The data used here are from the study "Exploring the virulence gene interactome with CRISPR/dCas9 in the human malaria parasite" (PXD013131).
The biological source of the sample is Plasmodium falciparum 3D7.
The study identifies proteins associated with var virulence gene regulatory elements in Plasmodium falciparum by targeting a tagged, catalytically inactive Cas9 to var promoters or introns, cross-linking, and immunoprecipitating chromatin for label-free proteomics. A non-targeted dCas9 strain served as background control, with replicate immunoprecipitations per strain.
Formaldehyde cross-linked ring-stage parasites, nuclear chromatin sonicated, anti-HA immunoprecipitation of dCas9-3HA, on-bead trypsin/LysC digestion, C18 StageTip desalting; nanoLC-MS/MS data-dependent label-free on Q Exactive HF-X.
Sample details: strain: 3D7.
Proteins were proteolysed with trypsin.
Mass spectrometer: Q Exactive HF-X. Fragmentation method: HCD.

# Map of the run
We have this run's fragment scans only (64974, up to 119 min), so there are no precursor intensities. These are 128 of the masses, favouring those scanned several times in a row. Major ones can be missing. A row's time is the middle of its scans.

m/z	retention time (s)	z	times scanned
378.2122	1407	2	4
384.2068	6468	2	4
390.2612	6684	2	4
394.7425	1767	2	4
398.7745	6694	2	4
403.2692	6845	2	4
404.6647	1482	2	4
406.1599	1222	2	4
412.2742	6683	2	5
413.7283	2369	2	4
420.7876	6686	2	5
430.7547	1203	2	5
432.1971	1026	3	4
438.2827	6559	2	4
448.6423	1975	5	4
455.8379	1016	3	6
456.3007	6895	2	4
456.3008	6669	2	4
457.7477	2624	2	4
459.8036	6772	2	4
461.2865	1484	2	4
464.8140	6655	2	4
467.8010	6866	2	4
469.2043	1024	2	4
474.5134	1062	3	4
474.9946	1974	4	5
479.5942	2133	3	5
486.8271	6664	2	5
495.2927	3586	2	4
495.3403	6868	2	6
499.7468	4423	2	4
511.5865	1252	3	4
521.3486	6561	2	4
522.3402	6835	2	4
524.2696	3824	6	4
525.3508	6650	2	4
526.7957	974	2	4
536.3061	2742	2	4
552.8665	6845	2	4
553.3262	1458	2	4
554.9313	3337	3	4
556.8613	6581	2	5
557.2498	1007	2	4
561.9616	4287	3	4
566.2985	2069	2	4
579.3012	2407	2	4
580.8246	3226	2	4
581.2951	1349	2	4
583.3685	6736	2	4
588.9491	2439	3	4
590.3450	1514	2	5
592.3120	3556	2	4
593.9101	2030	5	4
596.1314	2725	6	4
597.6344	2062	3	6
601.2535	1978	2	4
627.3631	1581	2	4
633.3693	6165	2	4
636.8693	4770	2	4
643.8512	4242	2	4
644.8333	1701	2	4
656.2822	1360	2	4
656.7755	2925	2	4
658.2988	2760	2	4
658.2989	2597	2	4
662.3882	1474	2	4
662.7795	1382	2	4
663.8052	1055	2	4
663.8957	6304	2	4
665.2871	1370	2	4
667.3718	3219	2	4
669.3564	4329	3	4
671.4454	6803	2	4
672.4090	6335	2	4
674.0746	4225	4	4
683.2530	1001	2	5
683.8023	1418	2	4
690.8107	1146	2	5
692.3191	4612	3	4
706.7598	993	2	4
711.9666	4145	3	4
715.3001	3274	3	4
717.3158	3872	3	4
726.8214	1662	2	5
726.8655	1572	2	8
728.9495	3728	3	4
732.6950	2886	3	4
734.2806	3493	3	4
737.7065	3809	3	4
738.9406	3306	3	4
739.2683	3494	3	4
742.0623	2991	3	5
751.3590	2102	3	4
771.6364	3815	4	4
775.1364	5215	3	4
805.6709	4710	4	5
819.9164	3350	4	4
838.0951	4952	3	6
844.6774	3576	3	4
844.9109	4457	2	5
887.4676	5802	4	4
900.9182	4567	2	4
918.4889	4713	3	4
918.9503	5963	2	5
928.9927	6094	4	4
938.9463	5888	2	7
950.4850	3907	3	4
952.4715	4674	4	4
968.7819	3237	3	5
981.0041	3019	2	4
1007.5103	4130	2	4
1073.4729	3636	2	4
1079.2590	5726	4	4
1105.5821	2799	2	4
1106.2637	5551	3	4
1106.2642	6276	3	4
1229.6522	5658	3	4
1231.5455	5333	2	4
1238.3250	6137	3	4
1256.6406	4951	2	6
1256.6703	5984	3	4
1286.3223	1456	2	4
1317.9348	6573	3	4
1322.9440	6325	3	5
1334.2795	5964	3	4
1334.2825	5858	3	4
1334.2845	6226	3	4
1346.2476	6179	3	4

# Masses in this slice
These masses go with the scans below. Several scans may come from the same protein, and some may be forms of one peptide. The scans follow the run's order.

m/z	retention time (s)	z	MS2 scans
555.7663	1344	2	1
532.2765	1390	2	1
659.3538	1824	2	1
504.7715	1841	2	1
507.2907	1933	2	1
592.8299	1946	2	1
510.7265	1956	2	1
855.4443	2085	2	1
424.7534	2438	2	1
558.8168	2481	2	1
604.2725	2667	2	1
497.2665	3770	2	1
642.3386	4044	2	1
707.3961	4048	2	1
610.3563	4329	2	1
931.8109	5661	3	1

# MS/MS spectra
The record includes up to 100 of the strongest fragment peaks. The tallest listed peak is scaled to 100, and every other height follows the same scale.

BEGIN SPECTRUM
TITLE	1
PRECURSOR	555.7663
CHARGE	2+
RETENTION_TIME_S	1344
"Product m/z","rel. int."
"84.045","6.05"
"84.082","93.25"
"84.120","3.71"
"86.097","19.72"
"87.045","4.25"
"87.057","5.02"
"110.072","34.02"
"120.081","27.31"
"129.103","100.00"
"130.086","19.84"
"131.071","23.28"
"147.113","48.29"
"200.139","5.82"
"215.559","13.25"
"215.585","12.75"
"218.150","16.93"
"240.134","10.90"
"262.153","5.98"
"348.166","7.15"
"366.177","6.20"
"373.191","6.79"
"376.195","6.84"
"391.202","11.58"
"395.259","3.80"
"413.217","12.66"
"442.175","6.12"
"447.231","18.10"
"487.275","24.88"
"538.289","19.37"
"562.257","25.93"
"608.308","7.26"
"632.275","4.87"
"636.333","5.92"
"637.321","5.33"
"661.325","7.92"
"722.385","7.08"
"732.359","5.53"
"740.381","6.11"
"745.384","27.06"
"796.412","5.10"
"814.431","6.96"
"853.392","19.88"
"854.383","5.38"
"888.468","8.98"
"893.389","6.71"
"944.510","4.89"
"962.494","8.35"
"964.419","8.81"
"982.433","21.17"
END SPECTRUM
Matched peaks:
ion	m/z
y1 +K	147.113
y2 +A	218.150
y4^2+ +NF	240.134
y5 +E	608.308
y7 +NM	853.392
y8 +E	982.433
b5	632.275
b7 +NF	893.389
b8 +A	964.419
y1-18	129.103
y1-17	130.086
y2-18	200.139
E-18 immonium	84.045
K-17 immonium	84.082
N immonium	87.057
F immonium	120.081
Best hit: KENMENFAK (confidence 0.99)

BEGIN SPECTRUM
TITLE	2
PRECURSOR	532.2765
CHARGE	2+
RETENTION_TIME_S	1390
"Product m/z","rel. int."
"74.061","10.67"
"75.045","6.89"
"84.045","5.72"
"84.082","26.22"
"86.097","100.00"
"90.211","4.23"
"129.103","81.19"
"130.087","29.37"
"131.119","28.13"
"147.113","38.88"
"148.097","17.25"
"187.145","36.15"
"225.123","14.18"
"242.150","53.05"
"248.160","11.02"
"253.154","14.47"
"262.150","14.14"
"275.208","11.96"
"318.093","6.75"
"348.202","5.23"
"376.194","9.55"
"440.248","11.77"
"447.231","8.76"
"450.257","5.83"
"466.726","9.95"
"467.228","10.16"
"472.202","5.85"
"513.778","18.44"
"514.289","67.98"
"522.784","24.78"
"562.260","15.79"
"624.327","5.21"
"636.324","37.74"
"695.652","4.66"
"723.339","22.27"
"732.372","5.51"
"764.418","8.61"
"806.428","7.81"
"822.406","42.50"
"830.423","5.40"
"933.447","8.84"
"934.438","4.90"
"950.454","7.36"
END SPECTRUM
Matched peaks:
ion	m/z
y1 +K	147.113
y2 +K	275.208
y6	723.339
y7 +V	822.406
y8 +Q	950.454
b2 +IQ	242.150
y1-18	129.103
y1-17	130.087
y8-18^2+	466.726
b2-17	225.123
internal SDD	318.093
Q-17 immonium	84.045
K-17 immonium	84.082
L/I immonium	86.097
y8-18^2+ 13C	467.228
Best hit: IQVSDDMKK (confidence 0.90)

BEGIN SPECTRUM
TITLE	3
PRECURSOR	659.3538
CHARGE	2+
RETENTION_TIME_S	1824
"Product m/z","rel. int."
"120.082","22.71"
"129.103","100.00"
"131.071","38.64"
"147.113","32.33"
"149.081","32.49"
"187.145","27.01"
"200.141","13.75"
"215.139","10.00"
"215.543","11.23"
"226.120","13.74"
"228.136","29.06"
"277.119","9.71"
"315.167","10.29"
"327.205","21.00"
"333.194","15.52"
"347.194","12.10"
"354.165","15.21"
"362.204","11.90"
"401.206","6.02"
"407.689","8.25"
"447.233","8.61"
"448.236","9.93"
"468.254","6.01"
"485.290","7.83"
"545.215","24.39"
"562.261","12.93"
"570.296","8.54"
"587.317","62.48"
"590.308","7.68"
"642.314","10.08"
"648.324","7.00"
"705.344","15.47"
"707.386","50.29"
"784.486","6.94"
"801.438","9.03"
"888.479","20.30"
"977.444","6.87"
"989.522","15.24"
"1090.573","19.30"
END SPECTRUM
Matched peaks:
ion	m/z
y1 +K	147.113
y3 +TN	362.204
y5 +PQ	587.317
y7 +TL	801.438
y8 +S	888.479
y9 +T	989.522
y10 +T	1090.573
b2 +IN	228.136
y1-18	129.103
y5-17	570.296
a2	200.141
Best hit: INTTSTLPQTNK (confidence 0.99)

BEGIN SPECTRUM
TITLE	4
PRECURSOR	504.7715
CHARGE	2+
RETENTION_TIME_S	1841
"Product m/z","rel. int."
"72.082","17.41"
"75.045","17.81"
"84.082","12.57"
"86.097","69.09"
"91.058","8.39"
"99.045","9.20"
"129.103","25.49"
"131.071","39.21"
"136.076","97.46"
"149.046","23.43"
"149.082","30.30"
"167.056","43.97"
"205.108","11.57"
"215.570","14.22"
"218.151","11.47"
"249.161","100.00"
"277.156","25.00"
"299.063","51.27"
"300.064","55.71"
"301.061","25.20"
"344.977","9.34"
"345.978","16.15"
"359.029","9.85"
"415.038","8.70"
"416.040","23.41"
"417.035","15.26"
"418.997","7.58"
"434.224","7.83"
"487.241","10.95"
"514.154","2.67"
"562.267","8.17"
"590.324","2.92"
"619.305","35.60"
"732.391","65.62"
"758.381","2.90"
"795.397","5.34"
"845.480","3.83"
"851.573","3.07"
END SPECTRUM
Matched peaks:
ion	m/z
y2 +AK	218.151
y4 +SE	434.224
y6 +GQ	619.305
y7 +I	732.391
y8 +I	845.480
b2 +YI	277.156
y1-18	129.103
a2	249.161
K-17 immonium	84.082
L/I immonium	86.097
Y immonium	136.076
Best hit: YIIGQSEAK (confidence 0.99)

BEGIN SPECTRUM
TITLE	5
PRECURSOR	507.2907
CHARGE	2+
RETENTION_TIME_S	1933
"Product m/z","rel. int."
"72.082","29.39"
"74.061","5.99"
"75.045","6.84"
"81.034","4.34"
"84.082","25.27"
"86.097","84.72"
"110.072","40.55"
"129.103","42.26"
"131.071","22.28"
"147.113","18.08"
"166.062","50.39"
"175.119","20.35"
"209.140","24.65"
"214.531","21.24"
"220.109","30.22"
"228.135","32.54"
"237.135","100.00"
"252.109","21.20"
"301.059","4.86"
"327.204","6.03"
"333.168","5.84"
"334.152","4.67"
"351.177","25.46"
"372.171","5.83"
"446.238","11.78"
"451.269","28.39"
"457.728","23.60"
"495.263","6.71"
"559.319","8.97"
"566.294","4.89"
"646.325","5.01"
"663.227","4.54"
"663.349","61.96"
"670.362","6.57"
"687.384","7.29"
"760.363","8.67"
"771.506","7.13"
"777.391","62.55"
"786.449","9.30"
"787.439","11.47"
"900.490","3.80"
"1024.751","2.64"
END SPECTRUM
Matched peaks:
ion	m/z
y1 +K	147.113
y4 +GNQ	446.238
y5 +I	559.319
y6 +Q	687.384
y7 +V	786.449
y8 +N	900.490
b2 +IN	228.135
b3 +V	327.204
y1-18	129.103
V immonium	72.082
K-17 immonium	84.082
L/I immonium	86.097
Best hit: INVQIGNQK (confidence 0.95)

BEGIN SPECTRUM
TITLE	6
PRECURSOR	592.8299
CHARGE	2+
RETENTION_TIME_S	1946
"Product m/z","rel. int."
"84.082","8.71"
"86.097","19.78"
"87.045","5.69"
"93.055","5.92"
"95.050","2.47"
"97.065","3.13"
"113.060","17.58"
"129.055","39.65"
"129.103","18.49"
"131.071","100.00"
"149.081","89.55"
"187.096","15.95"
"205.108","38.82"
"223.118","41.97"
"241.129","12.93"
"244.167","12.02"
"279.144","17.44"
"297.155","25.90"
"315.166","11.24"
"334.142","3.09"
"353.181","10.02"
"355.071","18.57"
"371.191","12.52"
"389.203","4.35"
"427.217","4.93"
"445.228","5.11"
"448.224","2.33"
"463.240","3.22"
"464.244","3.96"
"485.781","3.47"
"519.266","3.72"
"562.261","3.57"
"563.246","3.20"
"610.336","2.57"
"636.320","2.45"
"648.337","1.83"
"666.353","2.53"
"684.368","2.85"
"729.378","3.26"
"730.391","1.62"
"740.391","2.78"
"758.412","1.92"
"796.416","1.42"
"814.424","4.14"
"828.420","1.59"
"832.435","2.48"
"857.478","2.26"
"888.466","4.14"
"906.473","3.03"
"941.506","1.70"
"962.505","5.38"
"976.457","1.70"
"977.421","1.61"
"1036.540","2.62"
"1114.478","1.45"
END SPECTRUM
Matched peaks:
ion	m/z
y2 +PK	244.167
y6	729.378
y7 +K	857.478
y8^2+ +I	485.781
b7	828.420
b8 +L	941.506
y1-18	129.103
K-17 immonium	84.082
L/I immonium	86.097
Best hit: VDIKNEELPK (confidence 0.90)

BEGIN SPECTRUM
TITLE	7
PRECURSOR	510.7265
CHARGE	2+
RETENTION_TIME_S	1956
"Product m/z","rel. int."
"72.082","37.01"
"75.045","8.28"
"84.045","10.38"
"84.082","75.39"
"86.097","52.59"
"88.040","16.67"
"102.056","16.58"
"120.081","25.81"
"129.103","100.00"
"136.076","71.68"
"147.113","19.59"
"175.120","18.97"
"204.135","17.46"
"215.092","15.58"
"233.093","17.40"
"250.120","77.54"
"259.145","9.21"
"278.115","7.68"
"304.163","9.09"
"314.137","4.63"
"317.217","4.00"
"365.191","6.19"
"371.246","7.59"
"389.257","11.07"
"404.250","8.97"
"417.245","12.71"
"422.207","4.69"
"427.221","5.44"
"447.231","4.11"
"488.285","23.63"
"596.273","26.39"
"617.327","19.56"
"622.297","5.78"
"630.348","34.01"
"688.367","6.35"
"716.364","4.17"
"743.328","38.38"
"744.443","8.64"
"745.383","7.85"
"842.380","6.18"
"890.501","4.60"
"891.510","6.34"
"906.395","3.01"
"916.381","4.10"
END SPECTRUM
Matched peaks:
ion	m/z
y1 +K	147.113
y3 +SM	365.191
y4 +G	422.207
y6 +SS	596.273
y7 +F	743.328
y8 +Y	906.395
b2 +NY	278.115
y1-18	129.103
a2	250.120
K-17 immonium	84.082
F immonium	120.081
Y immonium	136.076
Best hit: NYFSSGSMK (confidence 0.99)
Probable co-eluting peptide: VGGHAAEYGAEALER, charge 3, m/z 510.58; its peaks: y1 175.120, y2 304.163, y3 417.245, y4 488.285, y5 617.327, b7 622.297, y6 688.367, y7 745.383, b9 842.380

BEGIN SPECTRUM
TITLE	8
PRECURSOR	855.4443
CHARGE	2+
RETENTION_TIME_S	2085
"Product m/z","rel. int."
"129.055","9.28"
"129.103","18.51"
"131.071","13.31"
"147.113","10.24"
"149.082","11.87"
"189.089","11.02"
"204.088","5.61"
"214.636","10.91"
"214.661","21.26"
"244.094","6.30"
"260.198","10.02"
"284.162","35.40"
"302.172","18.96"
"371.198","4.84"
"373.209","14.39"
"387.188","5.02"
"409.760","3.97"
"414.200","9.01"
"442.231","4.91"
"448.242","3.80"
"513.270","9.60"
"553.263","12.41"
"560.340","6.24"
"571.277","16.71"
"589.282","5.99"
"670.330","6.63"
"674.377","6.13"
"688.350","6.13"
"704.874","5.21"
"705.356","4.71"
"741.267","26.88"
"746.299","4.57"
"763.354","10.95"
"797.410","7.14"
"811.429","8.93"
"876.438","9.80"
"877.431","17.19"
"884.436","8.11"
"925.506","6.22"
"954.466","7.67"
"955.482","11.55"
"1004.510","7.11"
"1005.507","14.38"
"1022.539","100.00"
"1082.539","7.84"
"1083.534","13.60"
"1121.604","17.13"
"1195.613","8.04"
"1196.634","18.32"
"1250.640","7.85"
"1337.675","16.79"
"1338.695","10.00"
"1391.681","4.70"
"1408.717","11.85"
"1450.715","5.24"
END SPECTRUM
Matched peaks:
ion	m/z
y1 +K	147.113
y2 +L	260.198
y5 +SNV	560.340
y6 +N	674.377
y7 +H	811.429
y9 +PN	1022.539
y10 +V	1121.604
y11 +E	1250.640
y12 +S	1337.675
y13 +A	1408.717
y13^2+	704.874
b2 +ST	189.089
b3 +I	302.172
b4 +A	373.209
b6 +SE	589.282
b7 +V	688.350
b14	1450.715
y1-18	129.103
y9-18	1004.510
y9-17	1005.507
y13-17	1391.681
b3-18	284.162
b5-18	442.231
b6-18	571.277
b7-18	670.330
internal ASEV	387.188
Best hit: STIASEVPNHNSNVLK (confidence 0.99)

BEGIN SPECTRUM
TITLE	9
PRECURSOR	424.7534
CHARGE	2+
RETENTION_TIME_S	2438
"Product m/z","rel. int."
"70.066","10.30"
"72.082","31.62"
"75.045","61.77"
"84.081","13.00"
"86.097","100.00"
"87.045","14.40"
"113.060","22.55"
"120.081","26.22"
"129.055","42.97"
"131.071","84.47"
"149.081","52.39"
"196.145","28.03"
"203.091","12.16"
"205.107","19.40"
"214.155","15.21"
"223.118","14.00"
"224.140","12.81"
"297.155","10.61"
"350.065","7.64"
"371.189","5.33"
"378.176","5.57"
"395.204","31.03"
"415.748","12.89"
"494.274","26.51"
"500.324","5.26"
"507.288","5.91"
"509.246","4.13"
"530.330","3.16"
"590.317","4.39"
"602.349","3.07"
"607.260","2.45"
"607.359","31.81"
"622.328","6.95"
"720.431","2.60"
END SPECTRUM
Matched peaks:
ion	m/z
y3 +YGR	395.204
y4 +V	494.274
y5 +L	607.359
y6 +L	720.431
y3-17	378.176
b2-18	224.140
a2	214.155
parent-18^2+	415.748
V immonium	72.082
L/I immonium	86.097
Best hit: QLLVYGR (confidence 0.98)

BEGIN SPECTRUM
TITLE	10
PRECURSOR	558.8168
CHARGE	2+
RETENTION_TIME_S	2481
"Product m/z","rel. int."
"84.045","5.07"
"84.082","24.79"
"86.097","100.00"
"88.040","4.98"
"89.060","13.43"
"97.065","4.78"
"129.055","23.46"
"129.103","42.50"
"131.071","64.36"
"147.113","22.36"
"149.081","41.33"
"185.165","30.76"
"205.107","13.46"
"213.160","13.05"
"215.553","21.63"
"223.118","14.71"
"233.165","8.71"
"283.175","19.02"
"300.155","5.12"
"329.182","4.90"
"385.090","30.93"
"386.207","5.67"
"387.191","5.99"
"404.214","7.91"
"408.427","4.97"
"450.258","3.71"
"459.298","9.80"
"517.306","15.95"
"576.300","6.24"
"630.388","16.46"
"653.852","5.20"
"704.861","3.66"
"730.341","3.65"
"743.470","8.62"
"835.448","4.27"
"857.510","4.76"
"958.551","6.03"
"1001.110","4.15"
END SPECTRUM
Matched peaks:
ion	m/z
y1 +K	147.113
y3 +QE	404.214
y4 +I	517.306
y5 +L	630.388
y6 +L	743.470
y7 +N	857.510
y8 +T	958.551
y1-18	129.103
y3-18	386.207
y3-17	387.191
internal TNL	329.182
E-18 immonium	84.045
K-17 immonium	84.082
L/I immonium	86.097
Best hit: SATNLLIQEK (confidence 0.99)

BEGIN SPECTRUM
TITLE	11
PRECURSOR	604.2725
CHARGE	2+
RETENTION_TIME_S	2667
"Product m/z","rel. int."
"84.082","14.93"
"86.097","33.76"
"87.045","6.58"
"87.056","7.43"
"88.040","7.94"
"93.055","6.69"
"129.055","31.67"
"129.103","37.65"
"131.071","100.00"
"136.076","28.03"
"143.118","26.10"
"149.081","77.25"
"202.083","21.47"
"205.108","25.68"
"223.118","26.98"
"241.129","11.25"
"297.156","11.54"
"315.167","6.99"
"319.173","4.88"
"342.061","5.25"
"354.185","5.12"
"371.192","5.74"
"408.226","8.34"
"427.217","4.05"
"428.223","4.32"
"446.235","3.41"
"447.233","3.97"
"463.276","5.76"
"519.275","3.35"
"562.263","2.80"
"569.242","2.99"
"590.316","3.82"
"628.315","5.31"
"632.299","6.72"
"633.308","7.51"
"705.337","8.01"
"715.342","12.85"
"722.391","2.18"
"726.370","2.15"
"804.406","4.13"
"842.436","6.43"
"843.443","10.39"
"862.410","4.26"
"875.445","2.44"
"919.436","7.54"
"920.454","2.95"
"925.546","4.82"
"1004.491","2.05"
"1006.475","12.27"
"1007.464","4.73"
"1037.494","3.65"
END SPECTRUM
Matched peaks:
ion	m/z
y3 +FNK	408.226
y5 +GY	628.315
y6 +S	715.342
y7 +F	862.410
y8 +G	919.436
y9 +S	1006.475
b2 +NS	202.083
y1-18	129.103
a1	87.056
K-17 immonium	84.082
Y immonium	136.076
Best hit: NSSGFSGYFNK (confidence 0.99)

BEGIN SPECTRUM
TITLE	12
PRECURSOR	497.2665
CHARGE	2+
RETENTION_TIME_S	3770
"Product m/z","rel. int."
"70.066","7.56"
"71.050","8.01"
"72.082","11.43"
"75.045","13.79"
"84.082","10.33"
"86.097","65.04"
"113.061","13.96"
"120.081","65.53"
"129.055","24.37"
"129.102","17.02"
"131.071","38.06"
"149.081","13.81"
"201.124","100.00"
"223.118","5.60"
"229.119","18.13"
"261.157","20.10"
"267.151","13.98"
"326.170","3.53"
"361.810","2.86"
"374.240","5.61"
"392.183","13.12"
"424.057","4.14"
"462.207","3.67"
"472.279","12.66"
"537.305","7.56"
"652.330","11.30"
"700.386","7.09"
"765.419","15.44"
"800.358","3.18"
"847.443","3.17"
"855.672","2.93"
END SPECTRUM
Matched peaks:
ion	m/z
y2 +NK	261.157
y3 +I	374.240
y4 +Y	537.305
y5 +D	652.330
y6 +I	765.419
b2 +DI	229.119
y1-18	129.102
a2	201.124
internal IDY	392.183
K-17 immonium	84.082
L/I immonium	86.097
Best hit: DIIDYINK (confidence 0.99)

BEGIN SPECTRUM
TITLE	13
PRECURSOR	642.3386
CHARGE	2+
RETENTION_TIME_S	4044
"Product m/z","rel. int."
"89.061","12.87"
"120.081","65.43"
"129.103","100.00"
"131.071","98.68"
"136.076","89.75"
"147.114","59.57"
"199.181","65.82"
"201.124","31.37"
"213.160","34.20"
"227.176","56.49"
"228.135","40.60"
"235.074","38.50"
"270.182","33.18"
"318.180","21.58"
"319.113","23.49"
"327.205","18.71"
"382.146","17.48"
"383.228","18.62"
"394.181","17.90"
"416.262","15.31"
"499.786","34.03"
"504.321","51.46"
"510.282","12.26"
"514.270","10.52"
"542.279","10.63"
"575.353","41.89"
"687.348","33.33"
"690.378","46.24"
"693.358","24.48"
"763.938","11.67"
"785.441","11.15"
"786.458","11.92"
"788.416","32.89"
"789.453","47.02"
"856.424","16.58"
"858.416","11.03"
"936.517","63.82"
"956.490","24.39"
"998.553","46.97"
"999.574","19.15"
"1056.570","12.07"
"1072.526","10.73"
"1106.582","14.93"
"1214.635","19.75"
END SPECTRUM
Matched peaks:
ion	m/z
y1 +K	147.114
y4 +PFI	504.321
y5 +A	575.353
y6 +D	690.378
y7 +V	789.453
y8 +F	936.517
y9^2+ +M[+15.9949]	542.279
b2 +IS	201.124
y1-18	129.103
y9-64^2+	510.282
y10-64	1106.582
internal SM[+15.9949]F	382.146
internal M[+15.9949]FV	394.181
F immonium	120.081
Best hit: ISM[+15.9949]FVDAPFIK (confidence 0.99)

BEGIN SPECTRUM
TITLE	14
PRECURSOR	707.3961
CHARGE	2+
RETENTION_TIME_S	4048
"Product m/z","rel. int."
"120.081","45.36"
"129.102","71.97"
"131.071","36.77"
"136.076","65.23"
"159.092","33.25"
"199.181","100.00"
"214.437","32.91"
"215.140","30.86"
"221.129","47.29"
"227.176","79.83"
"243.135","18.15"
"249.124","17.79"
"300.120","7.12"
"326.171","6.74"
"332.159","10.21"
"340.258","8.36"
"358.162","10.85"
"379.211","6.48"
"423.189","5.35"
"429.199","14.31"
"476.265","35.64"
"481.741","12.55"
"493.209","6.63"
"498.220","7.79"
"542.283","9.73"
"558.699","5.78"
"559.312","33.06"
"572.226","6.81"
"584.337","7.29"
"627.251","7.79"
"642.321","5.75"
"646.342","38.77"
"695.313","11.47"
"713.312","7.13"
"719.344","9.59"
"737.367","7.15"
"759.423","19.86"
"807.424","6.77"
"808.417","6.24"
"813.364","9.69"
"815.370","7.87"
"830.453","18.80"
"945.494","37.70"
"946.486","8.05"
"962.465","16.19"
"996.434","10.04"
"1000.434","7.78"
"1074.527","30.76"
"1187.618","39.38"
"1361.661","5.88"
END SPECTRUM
Matched peaks:
ion	m/z
y5	559.312
y6 +S	646.342
y7 +I	759.423
y8 +A	830.453
y9 +D	945.494
y10 +E	1074.527
y11 +I	1187.618
b2 +II	227.176
b3 +I	340.258
b5 +ED	584.337
y1-18	129.102
y5-17	542.283
a2	199.181
internal PSD	300.120
internal IED	358.162
internal IEDA	429.199
Best hit: IIIEDAISPSDLK (confidence 0.99)

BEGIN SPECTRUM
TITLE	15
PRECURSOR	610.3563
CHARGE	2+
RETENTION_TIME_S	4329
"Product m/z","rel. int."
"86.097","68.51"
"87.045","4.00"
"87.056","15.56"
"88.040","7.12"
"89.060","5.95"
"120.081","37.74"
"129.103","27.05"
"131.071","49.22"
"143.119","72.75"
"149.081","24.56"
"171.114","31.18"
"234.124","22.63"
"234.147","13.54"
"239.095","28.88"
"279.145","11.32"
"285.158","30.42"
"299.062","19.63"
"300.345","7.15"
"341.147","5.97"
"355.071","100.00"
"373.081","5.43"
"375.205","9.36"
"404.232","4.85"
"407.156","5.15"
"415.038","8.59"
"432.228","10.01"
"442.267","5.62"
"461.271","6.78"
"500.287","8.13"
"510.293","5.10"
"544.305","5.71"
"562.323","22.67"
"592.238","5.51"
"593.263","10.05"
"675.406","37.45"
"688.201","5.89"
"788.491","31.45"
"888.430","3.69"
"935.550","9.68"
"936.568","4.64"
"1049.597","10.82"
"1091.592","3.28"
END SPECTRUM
Matched peaks:
ion	m/z
y2 +SK	234.147
y4 +NI	461.271
y5 +T	562.323
y6 +L	675.406
y7 +L	788.491
y8 +F	935.550
y9 +N	1049.597
b2 +GI	171.114
b3 +N	285.158
b4 +F	432.228
y1-18	129.103
y5-18	544.305
a2	143.119
a4	404.232
internal INF	375.205
internal LLTN	442.267
L/I immonium	86.097
N immonium	87.056
F immonium	120.081
Best hit: GINFLLTNISK (confidence 0.99)

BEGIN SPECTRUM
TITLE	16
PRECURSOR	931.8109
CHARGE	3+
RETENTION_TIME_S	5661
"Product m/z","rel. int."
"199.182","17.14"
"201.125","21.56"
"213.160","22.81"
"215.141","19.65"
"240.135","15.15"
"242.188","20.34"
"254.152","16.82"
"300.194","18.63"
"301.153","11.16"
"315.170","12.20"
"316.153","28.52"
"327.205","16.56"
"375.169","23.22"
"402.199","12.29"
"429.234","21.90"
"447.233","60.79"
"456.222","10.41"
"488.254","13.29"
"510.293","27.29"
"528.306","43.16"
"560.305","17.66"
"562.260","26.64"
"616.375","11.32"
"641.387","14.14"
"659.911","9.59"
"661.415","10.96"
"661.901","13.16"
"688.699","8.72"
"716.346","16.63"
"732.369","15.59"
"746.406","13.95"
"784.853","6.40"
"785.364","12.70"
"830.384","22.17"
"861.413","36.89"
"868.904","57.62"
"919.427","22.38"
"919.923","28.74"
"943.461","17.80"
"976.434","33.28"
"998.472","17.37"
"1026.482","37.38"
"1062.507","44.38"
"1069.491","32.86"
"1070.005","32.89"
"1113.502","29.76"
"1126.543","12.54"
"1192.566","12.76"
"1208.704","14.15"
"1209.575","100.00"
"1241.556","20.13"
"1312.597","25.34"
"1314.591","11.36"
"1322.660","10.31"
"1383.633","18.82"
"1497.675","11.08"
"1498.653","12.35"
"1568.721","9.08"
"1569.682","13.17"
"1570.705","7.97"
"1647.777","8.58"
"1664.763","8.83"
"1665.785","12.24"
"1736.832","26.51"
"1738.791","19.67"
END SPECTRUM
Matched peaks:
ion	m/z
y5	560.305
y7 +SV	746.406
y10 +SND	1062.507
y11 +F	1209.575
y12 +I	1322.660
b2 +VI	213.160
b3 +S	300.194
b5 +ID	528.306
b6 +I	641.387
b5-18	510.293
internal SID	316.153
internal PNY	375.169
internal ISID	429.234
internal INNN	456.222
internal IPNY	488.254
Best hit: VISIDIPNYINNNIFSNDSVENAVK via the M+1 peak (confidence 0.90)

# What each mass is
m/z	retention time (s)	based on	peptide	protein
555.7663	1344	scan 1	KENMENFAK	ATP-dependent protease ATPase subunit ClpY (Q8I377)
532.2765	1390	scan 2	IQVSDDMKK	ATP-dependent protease ATPase subunit ClpY (Q8I377)
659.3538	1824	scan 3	INTTSTLPQTNK	Basal complex transmembrane protein 2 (C0H4K4)
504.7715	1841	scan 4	YIIGQSEAK	ATP-dependent protease ATPase subunit ClpY (Q8I377)
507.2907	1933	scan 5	INVQIGNQK	Uncharacterized protein (Q8ILY8)
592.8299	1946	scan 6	VDIKNEELPK	ATP-dependent protease ATPase subunit ClpY (Q8I377)
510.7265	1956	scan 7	NYFSSGSMK	ATP-dependent protease ATPase subunit ClpY (Q8I377)
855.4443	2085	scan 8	STIASEVPNHNSNVLK	ATP-dependent protease ATPase subunit ClpY (Q8I377)
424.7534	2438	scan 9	QLLVYGR	Mitochondrial-processing peptidase subunit beta, putative (Q8I2I2)
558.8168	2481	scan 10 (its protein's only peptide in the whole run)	SATNLLIQEK	histone deacetylase (A0A144A4T0) (rests on one peptide)
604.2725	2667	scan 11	NSSGFSGYFNK	Vesicle-fusing ATPase (O77313)
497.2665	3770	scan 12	DIIDYINK	Mitochondrial-processing peptidase subunit beta, putative (Q8I2I2)
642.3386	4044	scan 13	ISM[+15.9949]FVDAPFIK	ATP-dependent protease ATPase subunit ClpY (Q8I377)
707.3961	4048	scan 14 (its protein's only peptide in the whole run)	IIIEDAISPSDLK	Multiple RNA-binding domain-containing protein 1, putative (A0A144A1F1) (rests on one peptide)
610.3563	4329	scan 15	GINFLLTNISK	Basal complex transmembrane protein 2 (C0H4K4)
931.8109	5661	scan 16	VISIDIPNYINNNIFSNDSVENAVK via the M+1 peak	ATP-dependent protease ATPase subunit ClpY (Q8I377)

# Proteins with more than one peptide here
- Scans 1, 2, 4, 6, 7, 8, 13 and 16: 8 peptides of ATP-dependent protease ATPase subunit ClpY (PF3D7_0907400, Q8I377). These scans cover residues 341-349, 414-439, 447-455, 497-505, 519-527, 551-561 and 641-665 of its 922 residues.
- Scans 3 and 15: 2 peptides of Basal complex transmembrane protein 2 (PF3D7_0704100, C0H4K4). These scans cover residues 804-814 and 1455-1466 of its 3559 residues.
- Scans 9 and 12: 2 peptides of Mitochondrial-processing peptidase subunit beta, putative (PF3D7_0933600, Q8I2I2). These scans cover residues 209-216 and 420-426 of its 484 residues.